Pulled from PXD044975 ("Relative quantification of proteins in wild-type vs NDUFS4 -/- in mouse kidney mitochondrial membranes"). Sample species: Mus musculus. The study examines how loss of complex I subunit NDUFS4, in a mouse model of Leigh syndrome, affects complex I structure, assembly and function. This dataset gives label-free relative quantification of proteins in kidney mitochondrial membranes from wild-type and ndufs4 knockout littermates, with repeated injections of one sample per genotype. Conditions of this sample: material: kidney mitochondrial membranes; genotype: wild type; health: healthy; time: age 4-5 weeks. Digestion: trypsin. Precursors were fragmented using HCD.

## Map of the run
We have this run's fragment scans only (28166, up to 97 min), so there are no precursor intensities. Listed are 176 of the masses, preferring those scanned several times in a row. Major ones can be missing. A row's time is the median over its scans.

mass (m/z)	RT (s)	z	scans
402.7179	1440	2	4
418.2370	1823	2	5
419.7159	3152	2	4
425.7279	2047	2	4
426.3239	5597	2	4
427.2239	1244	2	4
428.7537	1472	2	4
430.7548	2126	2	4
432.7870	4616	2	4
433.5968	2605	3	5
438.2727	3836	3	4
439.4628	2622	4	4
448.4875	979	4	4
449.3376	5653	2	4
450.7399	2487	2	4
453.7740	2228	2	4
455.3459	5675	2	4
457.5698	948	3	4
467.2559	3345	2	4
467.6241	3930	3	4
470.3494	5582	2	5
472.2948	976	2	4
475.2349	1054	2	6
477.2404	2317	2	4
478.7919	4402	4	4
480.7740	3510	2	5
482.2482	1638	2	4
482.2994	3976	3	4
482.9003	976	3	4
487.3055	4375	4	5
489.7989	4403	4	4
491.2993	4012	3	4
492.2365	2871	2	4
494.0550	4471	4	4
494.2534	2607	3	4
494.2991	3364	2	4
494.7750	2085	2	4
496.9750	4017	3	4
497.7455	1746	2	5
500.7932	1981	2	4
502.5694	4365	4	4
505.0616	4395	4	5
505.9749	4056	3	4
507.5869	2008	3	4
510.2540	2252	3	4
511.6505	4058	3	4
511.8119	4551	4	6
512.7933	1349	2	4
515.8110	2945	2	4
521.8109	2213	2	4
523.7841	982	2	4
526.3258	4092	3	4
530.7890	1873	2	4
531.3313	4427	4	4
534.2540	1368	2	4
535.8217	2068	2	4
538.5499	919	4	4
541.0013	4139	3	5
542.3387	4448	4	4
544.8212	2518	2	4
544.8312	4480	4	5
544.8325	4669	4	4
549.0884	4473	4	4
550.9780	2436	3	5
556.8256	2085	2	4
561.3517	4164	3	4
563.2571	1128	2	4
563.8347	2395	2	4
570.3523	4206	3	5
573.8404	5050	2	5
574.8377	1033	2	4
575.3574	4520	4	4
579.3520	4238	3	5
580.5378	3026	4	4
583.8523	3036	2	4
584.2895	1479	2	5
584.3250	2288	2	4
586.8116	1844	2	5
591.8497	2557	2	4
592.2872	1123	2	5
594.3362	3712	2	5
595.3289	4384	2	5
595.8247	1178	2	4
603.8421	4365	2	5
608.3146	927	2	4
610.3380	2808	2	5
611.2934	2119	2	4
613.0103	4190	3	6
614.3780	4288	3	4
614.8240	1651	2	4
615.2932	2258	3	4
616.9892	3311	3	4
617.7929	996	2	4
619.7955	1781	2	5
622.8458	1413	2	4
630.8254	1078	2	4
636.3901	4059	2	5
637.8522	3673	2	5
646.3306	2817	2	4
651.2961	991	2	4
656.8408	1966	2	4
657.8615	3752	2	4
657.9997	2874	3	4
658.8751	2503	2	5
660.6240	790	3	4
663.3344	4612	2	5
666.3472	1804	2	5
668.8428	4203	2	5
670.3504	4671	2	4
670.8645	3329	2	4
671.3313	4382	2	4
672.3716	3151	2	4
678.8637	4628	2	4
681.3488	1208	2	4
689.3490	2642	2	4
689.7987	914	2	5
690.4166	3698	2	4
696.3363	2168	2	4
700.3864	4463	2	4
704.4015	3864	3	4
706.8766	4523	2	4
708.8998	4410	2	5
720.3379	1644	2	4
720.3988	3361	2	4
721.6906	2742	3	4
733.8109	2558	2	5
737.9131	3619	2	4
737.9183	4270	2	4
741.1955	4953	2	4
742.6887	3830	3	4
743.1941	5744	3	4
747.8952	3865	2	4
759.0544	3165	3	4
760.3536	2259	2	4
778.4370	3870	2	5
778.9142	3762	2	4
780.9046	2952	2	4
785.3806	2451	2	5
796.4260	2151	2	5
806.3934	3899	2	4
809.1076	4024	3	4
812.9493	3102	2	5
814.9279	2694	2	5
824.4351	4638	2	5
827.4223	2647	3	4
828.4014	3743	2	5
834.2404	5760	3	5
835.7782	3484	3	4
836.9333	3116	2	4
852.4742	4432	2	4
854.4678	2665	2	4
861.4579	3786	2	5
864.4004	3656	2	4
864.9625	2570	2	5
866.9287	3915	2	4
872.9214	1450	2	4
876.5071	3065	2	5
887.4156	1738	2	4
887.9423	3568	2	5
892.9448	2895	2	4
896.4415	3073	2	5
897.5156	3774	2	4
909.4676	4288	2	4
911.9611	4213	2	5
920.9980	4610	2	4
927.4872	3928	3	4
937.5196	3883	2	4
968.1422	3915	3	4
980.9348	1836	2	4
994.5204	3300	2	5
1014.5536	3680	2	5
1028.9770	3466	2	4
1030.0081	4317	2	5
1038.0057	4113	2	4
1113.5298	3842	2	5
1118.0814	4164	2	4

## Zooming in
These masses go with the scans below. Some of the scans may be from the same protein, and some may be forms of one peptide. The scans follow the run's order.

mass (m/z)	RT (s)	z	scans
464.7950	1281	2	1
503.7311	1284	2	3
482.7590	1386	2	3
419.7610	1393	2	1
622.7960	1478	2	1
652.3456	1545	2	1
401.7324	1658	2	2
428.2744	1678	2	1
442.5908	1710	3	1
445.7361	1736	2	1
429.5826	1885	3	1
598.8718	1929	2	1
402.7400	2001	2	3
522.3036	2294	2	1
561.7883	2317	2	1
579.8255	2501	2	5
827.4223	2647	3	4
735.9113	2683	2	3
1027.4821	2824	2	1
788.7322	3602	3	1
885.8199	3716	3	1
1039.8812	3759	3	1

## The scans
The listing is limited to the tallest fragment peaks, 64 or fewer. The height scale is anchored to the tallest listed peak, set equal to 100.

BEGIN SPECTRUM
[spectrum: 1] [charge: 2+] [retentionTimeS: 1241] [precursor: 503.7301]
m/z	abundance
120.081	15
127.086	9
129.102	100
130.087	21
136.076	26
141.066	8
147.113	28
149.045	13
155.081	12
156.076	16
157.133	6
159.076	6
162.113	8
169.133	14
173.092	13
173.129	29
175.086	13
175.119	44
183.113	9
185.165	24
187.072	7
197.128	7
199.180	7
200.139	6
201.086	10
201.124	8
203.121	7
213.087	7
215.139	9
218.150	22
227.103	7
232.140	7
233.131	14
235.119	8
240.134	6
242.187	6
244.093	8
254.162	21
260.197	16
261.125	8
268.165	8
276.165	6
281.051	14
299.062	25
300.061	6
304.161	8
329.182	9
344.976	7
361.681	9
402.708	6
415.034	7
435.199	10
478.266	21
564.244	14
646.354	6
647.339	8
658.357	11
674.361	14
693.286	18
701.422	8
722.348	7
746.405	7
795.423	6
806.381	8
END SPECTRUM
Best candidate: EAIEEMER
Estimated confidence: 90%
Assignments: 175.119 y1, 693.286 y5, 564.244 y4, 173.092 a2, 435.199 y3, 201.086 b2, 304.161 y2

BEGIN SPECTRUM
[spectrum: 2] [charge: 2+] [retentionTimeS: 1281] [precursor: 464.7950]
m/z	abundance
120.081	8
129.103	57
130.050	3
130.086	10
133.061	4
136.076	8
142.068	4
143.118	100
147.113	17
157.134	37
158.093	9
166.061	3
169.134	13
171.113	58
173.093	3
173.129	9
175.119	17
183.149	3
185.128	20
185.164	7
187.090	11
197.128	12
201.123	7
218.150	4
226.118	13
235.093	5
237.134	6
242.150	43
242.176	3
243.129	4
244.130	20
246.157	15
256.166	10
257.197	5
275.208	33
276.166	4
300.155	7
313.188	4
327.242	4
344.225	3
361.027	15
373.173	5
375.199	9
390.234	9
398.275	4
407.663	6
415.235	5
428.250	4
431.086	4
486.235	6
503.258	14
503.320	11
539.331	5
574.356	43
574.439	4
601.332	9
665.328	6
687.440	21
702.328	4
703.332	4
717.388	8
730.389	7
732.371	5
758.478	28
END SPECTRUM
Best candidate: GLAIALDKK
Estimated confidence: 99%
Assignments: 143.118 a2, 171.113 b2, 129.103 y1-H2O, 242.150 b3, 574.356 y5, 157.134 internal LA-CO, 275.208 y2, 758.478 y7, 687.440 y6, 244.130 internal DK, 185.128 internal LA, 147.113 y1, 503.320 y4, 256.166 internal AIA, 130.086 y1-NH3, 390.234 y3, 300.155 internal ALD, 257.197 y2-H2O, 428.250 internal ALDK, 344.225 y6²⁺

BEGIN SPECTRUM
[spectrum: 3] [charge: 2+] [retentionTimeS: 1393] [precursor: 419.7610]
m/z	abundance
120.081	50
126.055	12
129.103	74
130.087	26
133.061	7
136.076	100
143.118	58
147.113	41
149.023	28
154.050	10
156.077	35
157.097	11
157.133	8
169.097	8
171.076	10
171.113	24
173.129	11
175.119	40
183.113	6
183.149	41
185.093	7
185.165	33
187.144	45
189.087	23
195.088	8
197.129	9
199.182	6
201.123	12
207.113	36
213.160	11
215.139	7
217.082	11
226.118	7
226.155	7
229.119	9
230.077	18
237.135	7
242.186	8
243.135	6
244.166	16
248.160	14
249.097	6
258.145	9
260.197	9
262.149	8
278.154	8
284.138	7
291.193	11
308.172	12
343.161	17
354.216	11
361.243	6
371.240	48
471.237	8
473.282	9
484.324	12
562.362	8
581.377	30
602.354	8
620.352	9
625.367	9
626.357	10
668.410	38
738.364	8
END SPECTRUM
Best candidate: AVSPLPVR
Estimated confidence: 98%
Assignments: 143.118 a2, 371.240 y3, 175.119 y1, 668.410 y6, 581.377 y5, 171.113 b2, 484.324 y4, 291.193 y5²⁺, 354.216 y3-NH3, 258.145 b3

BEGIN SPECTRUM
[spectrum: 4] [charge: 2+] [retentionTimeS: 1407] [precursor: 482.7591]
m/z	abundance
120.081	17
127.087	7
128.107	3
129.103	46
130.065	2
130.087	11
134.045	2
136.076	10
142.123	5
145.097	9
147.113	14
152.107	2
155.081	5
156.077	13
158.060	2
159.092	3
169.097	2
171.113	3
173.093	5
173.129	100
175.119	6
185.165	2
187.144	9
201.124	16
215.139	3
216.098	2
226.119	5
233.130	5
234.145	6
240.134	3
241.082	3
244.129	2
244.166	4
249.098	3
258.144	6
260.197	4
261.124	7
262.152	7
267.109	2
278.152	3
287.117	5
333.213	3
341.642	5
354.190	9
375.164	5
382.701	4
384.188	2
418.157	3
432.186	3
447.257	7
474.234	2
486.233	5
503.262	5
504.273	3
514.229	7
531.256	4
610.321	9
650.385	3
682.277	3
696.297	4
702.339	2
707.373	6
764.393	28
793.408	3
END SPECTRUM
Best candidate: SLGPYNVSK
Estimated confidence: 99%
Assignments: 173.129 a2, 129.103 y1-H2O, 764.393 y7, 201.124 b2, 147.113 y1, 130.087 y1-NH3, 136.076 Imm-Y, 354.190 y6²⁺, 610.321 y5, 447.257 y4, 127.087 internal GP-CO, 261.124 internal PY, 707.373 y6, 234.145 y2, 258.144 b3, 155.081 internal GP, 375.164 internal PYN, 233.130 internal PY-CO, 382.701 y7²⁺, 432.186 internal GPYN, 333.213 y3, 171.113 internal LG, 240.134 b3-H2O, 474.234 internal PYNV

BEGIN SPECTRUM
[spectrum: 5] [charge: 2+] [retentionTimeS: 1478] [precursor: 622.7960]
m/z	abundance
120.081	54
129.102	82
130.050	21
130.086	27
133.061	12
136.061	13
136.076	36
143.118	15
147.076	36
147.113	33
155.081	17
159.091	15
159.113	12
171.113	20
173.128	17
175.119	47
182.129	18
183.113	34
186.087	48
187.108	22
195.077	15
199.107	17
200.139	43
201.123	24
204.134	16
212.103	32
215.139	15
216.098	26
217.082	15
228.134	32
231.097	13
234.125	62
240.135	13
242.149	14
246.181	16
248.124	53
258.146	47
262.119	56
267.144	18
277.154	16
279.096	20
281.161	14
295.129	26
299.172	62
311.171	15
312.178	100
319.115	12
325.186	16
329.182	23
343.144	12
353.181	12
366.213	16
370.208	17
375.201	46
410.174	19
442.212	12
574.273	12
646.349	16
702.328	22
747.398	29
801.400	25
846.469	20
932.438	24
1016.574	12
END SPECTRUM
Best candidate: NPTMVQFDHR
Estimated confidence: 99%
Assignments: 312.178 y2, 120.081 Imm-F, 175.119 y1, 375.201 internal VQF, 212.103 b2, 801.400 y6, 932.438 y7, 702.328 y5, 410.174 y3-NH3, 195.077 b2-NH3, 574.273 y4

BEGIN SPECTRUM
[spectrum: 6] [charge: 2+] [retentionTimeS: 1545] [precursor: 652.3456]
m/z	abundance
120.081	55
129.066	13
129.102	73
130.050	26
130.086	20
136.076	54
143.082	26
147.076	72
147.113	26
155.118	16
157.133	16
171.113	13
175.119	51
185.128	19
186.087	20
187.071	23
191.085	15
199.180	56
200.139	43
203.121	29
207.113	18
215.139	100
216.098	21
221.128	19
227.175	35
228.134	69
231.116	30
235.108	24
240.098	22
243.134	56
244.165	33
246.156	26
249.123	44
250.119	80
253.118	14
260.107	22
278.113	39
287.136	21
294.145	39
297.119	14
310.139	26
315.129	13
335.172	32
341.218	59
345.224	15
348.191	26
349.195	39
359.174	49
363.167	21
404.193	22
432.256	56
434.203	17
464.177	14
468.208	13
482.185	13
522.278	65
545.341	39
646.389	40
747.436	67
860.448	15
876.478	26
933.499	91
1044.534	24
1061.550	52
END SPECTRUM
Best candidate: LEQGETTLSVAR
Estimated confidence: 99%
Assignments: 215.139 a2, 933.499 y9, 747.436 y7, 522.278 y10-H2O²⁺, 432.256 y4, 243.134 b2, 1061.550 y10, 175.119 y1, 646.389 y6, 545.341 y5, 246.156 y2, 876.478 y8, 1044.534 y10-NH3, 345.224 y3, 297.119 internal EQG-H2O, 315.129 internal EQG

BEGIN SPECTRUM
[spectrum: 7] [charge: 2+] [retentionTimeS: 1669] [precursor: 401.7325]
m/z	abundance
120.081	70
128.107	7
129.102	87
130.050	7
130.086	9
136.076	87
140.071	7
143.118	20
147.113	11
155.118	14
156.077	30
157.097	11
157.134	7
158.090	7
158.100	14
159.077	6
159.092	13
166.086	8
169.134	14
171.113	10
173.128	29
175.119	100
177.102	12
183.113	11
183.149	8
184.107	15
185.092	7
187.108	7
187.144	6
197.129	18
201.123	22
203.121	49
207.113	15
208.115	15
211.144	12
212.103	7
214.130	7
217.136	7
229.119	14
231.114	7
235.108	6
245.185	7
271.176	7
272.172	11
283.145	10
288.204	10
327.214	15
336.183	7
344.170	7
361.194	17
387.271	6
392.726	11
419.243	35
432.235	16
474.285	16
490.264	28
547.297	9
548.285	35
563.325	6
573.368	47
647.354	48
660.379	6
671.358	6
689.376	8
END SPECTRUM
Best candidate: LGTVAWR
Estimated confidence: 95%
Assignments: 175.119 y1, 143.118 a2, 361.194 y2, 432.235 y3, 159.092 Imm-W, 392.726 prec-H2O²⁺, 171.113 b2, 689.376 y6, 158.090 y1-NH3, 344.170 y2-NH3, 336.183 y6-H2O²⁺, 671.358 y6-H2O

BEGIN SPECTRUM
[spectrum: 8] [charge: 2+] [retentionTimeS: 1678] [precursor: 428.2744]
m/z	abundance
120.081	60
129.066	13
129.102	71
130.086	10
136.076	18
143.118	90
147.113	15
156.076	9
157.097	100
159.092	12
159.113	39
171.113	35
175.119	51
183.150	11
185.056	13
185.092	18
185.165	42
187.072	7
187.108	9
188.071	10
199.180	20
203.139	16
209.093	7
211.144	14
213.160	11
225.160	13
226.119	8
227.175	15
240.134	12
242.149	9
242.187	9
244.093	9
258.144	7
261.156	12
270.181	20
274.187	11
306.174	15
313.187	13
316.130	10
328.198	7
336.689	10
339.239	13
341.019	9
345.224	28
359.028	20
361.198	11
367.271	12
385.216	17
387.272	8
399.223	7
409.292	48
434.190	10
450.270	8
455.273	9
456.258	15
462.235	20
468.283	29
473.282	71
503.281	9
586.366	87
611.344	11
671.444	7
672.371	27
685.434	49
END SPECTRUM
Best candidate: GLVIQAVR
Estimated confidence: 99%
Assignments: 143.118 a2, 586.366 y5, 473.282 y4, 175.119 y1, 685.434 y6, 171.113 b2, 345.224 y3, 270.181 b3, 456.258 y4-NH3, 313.187 internal IQA, 274.187 y2, 242.187 a3, 455.273 y4-H2O, 328.198 y3-NH3

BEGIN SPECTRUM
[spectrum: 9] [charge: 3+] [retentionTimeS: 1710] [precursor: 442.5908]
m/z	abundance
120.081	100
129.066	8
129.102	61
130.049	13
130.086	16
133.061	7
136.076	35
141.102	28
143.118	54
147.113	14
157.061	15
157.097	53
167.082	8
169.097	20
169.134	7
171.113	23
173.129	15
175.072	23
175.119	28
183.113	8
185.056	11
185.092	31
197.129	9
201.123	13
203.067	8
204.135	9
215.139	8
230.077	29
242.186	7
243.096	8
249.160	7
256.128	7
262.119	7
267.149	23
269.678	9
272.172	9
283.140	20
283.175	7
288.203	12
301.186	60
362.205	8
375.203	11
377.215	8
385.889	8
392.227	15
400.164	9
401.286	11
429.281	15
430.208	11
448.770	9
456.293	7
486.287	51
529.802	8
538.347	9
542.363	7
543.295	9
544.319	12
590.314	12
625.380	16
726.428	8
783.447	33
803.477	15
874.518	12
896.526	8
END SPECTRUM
Best candidate: VAPSPANFIKPGK
Estimated confidence: 99%
Assignments: 120.081 Imm-F, 129.102 y1-H2O, 301.186 y3, 143.118 a2, 486.287 y9²⁺, 171.113 b2, 283.140 internal PAN, 130.086 y1-NH3, 803.477 y7, 429.281 y4, 147.113 y1, 874.518 y8, 430.208 internal PANF, 375.203 internal NFI, 543.295 internal PANFI, 204.135 y2, 385.889 y11³⁺, 529.802 y10²⁺, 542.363 y5, 283.175 y3-H2O, 256.128 internal APS

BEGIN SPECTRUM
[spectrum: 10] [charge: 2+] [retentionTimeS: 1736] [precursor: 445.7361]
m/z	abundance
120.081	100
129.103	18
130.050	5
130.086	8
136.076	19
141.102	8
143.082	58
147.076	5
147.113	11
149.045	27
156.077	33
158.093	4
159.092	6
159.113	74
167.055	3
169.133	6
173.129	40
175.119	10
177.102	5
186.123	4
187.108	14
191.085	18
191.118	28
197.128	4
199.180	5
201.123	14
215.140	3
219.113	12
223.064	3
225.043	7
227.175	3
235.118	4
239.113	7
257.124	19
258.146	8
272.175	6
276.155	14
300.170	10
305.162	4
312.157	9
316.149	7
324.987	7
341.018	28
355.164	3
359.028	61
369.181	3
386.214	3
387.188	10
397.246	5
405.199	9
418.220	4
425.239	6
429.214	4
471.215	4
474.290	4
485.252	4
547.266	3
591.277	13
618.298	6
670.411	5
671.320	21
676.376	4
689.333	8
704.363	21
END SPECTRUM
Best candidate: SVLWEEK
Estimated confidence: 99%
Assignments: 159.113 a2, 704.363 y5, 129.103 y1-H2O, 187.108 b2, 276.155 y2, 591.277 y4, 147.113 y1, 387.188 y3-H2O, 405.199 y3, 258.146 y2-H2O, 130.086 y1-NH3, 159.092 Imm-W, 429.214 internal LWE

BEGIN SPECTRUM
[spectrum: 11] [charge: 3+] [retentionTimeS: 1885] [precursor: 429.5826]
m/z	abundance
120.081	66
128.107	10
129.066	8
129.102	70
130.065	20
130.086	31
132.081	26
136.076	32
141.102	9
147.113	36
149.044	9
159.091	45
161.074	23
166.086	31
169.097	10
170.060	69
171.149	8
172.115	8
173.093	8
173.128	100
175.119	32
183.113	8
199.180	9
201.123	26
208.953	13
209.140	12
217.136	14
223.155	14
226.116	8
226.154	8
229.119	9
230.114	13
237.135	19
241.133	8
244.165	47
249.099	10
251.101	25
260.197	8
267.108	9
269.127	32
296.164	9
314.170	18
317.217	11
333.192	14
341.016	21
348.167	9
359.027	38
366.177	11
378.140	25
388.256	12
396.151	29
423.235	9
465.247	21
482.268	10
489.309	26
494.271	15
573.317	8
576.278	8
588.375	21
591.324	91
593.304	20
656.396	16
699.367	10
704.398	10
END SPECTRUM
Best candidate: KDIDQVVTAGLK
Estimated confidence: 90%
Assignments: 129.102 y1-H2O, 147.113 y1, 130.086 y1-NH3, 489.309 y5, 588.375 y6, 388.256 y4, 317.217 y3, 699.367 b6, 260.197 y2, 226.116 b2-H2O

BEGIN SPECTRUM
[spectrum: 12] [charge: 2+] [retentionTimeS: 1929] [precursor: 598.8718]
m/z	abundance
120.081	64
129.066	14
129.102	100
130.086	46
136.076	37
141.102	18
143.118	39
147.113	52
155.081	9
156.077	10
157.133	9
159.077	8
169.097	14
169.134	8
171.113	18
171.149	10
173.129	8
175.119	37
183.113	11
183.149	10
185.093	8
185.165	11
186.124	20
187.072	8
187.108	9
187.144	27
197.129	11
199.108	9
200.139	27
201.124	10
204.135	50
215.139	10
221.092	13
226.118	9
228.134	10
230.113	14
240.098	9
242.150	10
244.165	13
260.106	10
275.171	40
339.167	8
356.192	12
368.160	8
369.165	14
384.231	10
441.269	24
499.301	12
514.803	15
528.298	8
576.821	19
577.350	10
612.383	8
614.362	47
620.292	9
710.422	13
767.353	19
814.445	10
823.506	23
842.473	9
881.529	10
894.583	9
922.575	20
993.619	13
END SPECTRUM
Best candidate: TPIRLELVAGK
Estimated confidence: 99%
Assignments: 129.102 y1-H2O, 147.113 y1, 204.135 y2, 130.086 y1-NH3, 275.171 y3, 823.506 b7, 186.124 y2-H2O, 922.575 b8, 171.113 a2, 244.165 y5²⁺, 710.422 b6, 993.619 b9, 228.134 internal VAG, 199.108 b2, 187.108 y2-NH3, 894.583 a8

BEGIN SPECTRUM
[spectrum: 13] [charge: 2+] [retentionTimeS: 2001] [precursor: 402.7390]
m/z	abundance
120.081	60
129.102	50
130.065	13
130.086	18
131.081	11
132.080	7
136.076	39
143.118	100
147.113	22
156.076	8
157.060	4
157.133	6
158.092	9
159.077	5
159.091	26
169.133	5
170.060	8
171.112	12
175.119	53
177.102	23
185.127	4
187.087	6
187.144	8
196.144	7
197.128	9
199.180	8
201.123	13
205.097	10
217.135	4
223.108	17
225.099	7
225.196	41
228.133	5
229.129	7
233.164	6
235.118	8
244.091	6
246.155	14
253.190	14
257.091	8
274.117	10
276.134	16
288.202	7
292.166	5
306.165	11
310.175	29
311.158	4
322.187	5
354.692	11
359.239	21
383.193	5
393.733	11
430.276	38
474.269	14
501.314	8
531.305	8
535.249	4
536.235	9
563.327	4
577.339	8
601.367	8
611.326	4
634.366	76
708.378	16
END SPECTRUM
Best candidate: GIGFAIAR
Estimated confidence: 99%
Assignments: 143.118 a2, 634.366 y6, 120.081 Imm-F, 175.119 y1, 430.276 y4, 177.102 internal GF-CO, 359.239 y3, 276.134 internal GFA, 246.155 y2, 171.112 b2, 393.733 prec-H2O²⁺, 205.097 internal GF, 158.092 y1-NH3, 577.339 y5, 229.129 y2-NH3, 157.133 internal AI-CO, 228.133 b3, 185.127 internal AI

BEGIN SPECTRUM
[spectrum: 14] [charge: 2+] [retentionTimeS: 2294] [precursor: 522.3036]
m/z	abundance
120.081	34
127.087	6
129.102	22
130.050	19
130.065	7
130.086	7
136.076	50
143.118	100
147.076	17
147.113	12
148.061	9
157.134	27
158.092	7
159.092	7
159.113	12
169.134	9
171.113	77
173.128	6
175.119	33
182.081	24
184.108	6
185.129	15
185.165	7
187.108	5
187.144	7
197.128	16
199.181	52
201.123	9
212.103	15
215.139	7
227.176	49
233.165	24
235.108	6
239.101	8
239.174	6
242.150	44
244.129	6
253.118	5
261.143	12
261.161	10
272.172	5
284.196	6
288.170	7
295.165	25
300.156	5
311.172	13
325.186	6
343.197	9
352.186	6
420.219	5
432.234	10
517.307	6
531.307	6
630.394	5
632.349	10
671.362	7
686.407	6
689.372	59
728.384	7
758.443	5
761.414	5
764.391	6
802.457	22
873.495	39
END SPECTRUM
Compared with scan 7, the neutral mass is about 241.14 Da heavier. Recurring here: that scan's y1, y3 and y6.
Best candidate: AVALGTVAWR
Estimated confidence: 99%
Assignments: 143.118 a2, 171.113 b2, 689.372 y6, 242.150 b3, 873.495 y8, 175.119 y1, 802.457 y7, 632.349 y5, 432.234 y3, 343.197 internal ALGT, 159.092 Imm-W, 671.362 y6-H2O, 158.092 y1-NH3, 531.307 y4, 284.196 internal VAL

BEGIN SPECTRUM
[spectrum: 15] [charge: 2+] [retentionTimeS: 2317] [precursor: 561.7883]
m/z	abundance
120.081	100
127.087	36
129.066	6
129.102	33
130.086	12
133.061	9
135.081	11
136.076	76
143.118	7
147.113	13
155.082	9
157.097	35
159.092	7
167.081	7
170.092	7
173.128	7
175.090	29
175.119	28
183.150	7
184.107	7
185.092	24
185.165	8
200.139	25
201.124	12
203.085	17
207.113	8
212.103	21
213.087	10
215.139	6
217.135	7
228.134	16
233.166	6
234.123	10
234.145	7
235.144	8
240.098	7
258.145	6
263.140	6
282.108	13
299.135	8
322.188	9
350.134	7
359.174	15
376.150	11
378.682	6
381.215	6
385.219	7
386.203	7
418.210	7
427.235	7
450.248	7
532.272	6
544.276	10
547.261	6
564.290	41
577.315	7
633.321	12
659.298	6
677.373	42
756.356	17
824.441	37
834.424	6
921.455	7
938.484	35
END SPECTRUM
Best candidate: SPNFINQFR
Estimated confidence: 99%
Assignments: 120.081 Imm-F, 677.373 y5, 564.290 y4, 824.441 y6, 938.484 y7, 157.097 a2, 175.119 y1, 200.139 internal IN-CO, 185.092 b2, 212.103 internal PN, 228.134 internal IN, 359.174 internal PNF, 282.108 b3-NH3, 322.188 y2, 299.135 b3, 184.107 internal PN-CO, 450.248 y3, 921.455 y7-NH3, 167.081 b2-H2O, 547.261 y4-NH3

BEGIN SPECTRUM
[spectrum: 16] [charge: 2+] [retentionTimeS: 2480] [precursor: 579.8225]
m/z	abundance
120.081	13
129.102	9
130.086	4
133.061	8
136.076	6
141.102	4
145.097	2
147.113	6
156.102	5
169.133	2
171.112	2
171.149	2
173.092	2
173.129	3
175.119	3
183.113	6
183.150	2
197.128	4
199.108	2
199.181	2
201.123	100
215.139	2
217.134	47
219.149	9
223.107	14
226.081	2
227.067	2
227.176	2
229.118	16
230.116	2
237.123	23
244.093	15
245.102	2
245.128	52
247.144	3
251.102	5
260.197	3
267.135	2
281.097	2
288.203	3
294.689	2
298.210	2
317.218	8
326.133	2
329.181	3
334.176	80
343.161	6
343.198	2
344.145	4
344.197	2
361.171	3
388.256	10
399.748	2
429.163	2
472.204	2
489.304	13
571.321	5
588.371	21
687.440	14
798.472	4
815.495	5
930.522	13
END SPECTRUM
Relative to scan 11, the neutral mass is about 128.10 Da lighter. Recurring here: scan 11's y1, y2, y3, y4, y5 and y6.
Best candidate: DIDQVVTAGLK
Estimated confidence: 99%
Assignments: 201.123 a2, 588.371 y6, 229.118 b2, 687.440 y7, 930.522 y9, 489.304 y5, 388.256 y4, 129.102 y1-H2O, 317.218 y3, 147.113 y1, 343.161 internal DQV, 815.495 y8, 130.086 y1-NH3, 344.145 b3, 798.472 y8-NH3, 260.197 y2, 329.181 internal VTAG, 472.204 b4, 343.198 internal TAGL, 326.133 b3-H2O, 294.689 y6²⁺

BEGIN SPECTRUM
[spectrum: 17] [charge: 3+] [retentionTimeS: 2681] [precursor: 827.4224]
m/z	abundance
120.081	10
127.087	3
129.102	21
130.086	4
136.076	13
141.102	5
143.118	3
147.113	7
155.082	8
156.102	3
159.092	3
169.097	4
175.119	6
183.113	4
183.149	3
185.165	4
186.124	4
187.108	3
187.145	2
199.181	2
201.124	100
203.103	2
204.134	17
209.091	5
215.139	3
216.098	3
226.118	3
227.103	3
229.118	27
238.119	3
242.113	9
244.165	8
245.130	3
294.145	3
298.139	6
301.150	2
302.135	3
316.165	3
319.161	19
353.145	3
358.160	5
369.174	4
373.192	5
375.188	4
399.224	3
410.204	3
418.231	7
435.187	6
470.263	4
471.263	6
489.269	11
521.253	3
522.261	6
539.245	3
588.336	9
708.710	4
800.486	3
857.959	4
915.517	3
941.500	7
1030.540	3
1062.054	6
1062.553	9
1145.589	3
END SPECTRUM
Best candidate: not identified

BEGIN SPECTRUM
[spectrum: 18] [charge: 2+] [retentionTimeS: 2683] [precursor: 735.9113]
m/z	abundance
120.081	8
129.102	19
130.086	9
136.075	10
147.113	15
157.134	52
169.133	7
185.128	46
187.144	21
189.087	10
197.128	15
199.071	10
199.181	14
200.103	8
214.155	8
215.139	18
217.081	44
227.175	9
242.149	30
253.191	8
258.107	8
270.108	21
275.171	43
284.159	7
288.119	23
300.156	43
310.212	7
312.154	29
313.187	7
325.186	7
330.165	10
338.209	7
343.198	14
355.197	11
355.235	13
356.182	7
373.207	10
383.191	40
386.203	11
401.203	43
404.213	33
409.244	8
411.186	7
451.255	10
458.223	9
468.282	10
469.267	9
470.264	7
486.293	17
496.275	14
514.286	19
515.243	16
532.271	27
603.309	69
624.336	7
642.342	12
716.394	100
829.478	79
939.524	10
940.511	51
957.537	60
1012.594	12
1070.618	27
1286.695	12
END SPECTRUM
Best candidate: LADTLQILAQEGAK
Estimated confidence: 99%
Assignments: 716.394 y7, 829.478 y8, 603.309 y6, 957.537 y9, 157.134 a2, 940.511 y9-NH3, 185.128 b2, 217.081 internal DT, 300.156 b3, 401.203 b4, 275.171 y3, 383.191 b4-H2O, 404.213 y4, 242.149 internal LQ, 312.154 internal DTL-H2O, 1070.618 y10, 532.271 y5, 288.119 internal ADT, 270.108 internal ADT-H2O, 187.144 internal TL-CO, 514.286 b5, 129.102 y1-H2O, 215.139 internal TL, 486.293 a5, 515.243 y5-NH3, 197.128 internal TL-H2O, 147.113 y1, 199.181 internal IL-CO, 496.275 b5-H2O, 343.198 internal TLQ, 355.235 internal LQI, 642.342 b6, 1286.695 y12, 386.203 y4-H2O, 939.524 y9-H2O, 189.087 internal DT-CO, 330.165 internal DTL, 373.207 a4, 199.071 internal DT-H2O, 227.175 internal IL, 130.086 y1-NH3, 458.223 internal DTLQ, 258.107 internal QE, 200.103 internal AQ, 214.155 internal LQ-CO, 624.336 b6-H2O, 470.264 y9-H2O²⁺, 325.186 internal TLQ-H2O, 313.187 internal LAQ

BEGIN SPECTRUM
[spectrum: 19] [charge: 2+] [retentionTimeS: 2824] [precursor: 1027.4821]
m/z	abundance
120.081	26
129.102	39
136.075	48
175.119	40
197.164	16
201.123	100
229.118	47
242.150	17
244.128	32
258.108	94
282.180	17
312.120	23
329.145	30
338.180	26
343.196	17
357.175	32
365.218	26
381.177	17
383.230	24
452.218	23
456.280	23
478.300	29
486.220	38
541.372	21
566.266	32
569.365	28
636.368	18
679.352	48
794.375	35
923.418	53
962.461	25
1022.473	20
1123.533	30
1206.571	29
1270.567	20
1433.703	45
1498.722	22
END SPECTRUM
Best candidate: DIQEAGGIM[Oxidation]TVEDLNNYR
Estimated confidence: 99%
Assignments: 201.123 a2, 258.108 internal QE, 923.418 y7, 136.075 Imm-Y, 679.352 y5, 229.118 b2, 1433.703 y13-CH4SO, 175.119 y1, 486.220 b4, 794.375 y6, 357.175 b3, 566.266 y4, 1123.533 y9, 329.145 internal QEA, 1206.571 y10-CH4SO, 338.180 y2, 452.218 y3, 1270.567 y10, 242.150 internal IQ

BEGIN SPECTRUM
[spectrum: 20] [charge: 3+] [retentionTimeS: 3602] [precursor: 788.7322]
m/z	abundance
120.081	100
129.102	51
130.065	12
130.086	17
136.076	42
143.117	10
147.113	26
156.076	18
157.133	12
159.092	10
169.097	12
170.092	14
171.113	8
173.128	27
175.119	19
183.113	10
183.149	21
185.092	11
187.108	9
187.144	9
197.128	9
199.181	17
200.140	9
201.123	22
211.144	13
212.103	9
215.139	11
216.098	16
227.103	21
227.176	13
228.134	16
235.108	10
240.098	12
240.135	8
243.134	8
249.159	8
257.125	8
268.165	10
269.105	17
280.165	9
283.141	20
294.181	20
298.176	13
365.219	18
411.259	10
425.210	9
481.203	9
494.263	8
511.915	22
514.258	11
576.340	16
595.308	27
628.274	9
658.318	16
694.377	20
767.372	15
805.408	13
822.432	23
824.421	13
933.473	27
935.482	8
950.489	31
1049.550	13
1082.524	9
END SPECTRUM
Best candidate: GGTPANFLDVGGGATVQQVTEAFK
Estimated confidence: 90%
Assignments: 120.081 Imm-F, 129.102 y1-H2O, 950.489 y8, 933.473 y8-NH3, 595.308 y5, 147.113 y1, 822.432 y7, 694.377 y6, 294.181 y2, 283.141 internal PAN, 365.219 y3, 130.086 y1-NH3, 658.318 internal PANFLD, 216.098 b3, 805.408 y7-NH3, 183.113 y3²⁺, 481.203 b6-NH3, 628.274 b7-NH3, 494.263 y4

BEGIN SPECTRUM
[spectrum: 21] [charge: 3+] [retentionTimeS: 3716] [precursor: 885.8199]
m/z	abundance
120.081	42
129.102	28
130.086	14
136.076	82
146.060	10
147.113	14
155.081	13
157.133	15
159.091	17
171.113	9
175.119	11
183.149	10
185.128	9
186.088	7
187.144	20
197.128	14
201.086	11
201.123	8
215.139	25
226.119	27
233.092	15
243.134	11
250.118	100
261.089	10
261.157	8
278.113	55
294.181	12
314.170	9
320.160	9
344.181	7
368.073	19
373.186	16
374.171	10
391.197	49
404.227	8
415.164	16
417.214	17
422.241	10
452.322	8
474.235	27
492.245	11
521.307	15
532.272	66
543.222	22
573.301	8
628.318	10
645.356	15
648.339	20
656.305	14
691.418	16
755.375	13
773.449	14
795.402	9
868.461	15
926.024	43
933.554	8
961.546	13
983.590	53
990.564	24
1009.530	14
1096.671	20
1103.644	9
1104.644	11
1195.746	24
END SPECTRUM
Best candidate: NYLTLEAPGMEQIVLPIKLPSSNK
Estimated confidence: 99%
Assignments: 250.118 a2, 136.076 Imm-Y, 532.272 y5, 278.113 b2, 983.590 y9, 391.197 b3, 926.024 y17²⁺, 129.102 y1-H2O, 226.119 internal APG, 474.235 b4-H2O, 215.139 internal LT, 1195.746 y11, 543.222 internal PGMEQ, 187.144 internal LT-CO, 1096.671 y10, 417.214 y4-H2O, 415.164 internal PGME, 373.186 b3-H2O, 645.356 y6, 130.086 y1-NH3, 147.113 y1, 656.305 internal PGMEQI, 197.128 internal LT-H2O, 773.449 y7, 961.546 y18²⁺, 155.081 internal PG, 492.245 b4, 201.086 internal EA, 243.134 internal LE, 261.089 b2-NH3, 374.171 b3-NH3, 314.170 internal LEA, 452.322 internal LPIK, 261.157 y2, 344.181 internal TLE

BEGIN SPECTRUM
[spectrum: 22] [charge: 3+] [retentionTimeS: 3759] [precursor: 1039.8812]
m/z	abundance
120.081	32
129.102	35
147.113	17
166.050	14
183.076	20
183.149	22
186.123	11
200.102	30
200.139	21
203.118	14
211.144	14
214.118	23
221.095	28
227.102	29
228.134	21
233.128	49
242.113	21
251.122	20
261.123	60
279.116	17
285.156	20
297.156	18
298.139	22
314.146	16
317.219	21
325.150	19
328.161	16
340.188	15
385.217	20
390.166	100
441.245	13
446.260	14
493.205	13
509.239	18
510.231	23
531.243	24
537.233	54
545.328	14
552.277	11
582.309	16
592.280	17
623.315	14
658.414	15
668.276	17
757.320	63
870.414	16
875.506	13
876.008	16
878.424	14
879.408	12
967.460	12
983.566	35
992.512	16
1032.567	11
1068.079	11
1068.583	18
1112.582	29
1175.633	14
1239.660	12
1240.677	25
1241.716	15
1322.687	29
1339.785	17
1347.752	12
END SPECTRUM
Best candidate: AQGGVNIEDVAAENPEAIVKEPIDIVEGIK
Estimated confidence: 90%
Assignments: 983.566 y9, 129.102 y1-H2O, 200.102 b2, 214.118 internal GGV, 510.231 b6-NH3, 298.139 internal PEA, 317.219 y3, 183.076 b2-NH3, 1068.583 y20²⁺ isotope, 509.239 b6-H2O, 147.113 y1, 1339.785 y12, 314.146 b4, 876.008 y16²⁺ isotope, 328.161 internal GGVN, 340.188 internal EPI, 658.414 y6, 545.328 y5, 446.260 y4, 623.315 b7-NH3, 875.506 y16²⁺, 1239.660 y23²⁺, 1068.079 y20²⁺, 1032.567 y19²⁺

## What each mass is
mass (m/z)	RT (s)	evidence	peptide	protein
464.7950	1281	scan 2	GLAIALDKK	Ggt1
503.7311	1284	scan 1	EAIEEMER	Fech
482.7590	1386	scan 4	SLGPYNVSK	Dhrs4
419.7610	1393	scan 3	AVSPLPVR	Slc34a1
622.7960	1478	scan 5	NPTMVQFDHR	Cox15
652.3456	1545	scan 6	LEQGETTLSVAR	Fahd2a
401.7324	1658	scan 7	LGTVAWR	Mtarc2 (or a close relative)
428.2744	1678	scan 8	GLVIQAVR	Erlin2
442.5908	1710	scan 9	VAPSPANFIKPGK	Ggt1
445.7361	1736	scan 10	SVLWEEK	Dhrs4
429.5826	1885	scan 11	KDIDQVVTAGLK	Ggt1
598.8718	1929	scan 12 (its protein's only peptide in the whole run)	TPIRLELVAGK	Cisd3 (rests on one peptide)
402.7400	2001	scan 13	GIGFAIAR	Dhrs4
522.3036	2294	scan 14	AVALGTVAWR	Mtarc2 (or a close relative)
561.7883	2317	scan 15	SPNFINQFR	Ggt1
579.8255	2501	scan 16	DIDQVVTAGLK	Ggt1
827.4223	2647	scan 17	unassigned	-
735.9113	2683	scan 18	LADTLQILAQEGAK	Ggt1
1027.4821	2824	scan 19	DIQEAGGIM[Oxidation]TVEDLNNYR	Ggt1
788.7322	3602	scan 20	GGTPANFLDVGGGATVQQVTEAFK	Sucla2
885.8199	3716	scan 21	NYLTLEAPGMEQIVLPIKLPSSNK	Mtarc2
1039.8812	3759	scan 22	AQGGVNIEDVAAENPEAIVKEPIDIVEGIK	Sucla2

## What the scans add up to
- Scans 2, 9, 11, 15, 16, 18 and 19: 7 peptides of Glutathione hydrolase 1 proenzyme (Ggt1, Q60928). These scans cover residues 172-180, 212-225, 239-256, 425-446 and 516-527 of its 568 residues.
- Scans 4, 10 and 13: 3 peptides of Dehydrogenase/reductase SDR family member 4 (Dhrs4, Q99LB2). These scans cover residues 44-51, 179-187 and 222-228 of its 279 residues.
- Scans 7, 14 and 21: 3 peptides of Mitochondrial amidoxime reducing component 2 (Mtarc2, Q922Q1). These scans cover residues 32-41 and 121-144 of its 338 residues. 2 of the peptides could also come from a close relative.
- Scans 20 and 22: 2 peptides of Succinate--CoA ligase [ADP-forming] subunit beta, mitochondrial (Sucla2, Q9Z2I9). These scans cover residues 186-215 and 339-362 of its 463 residues.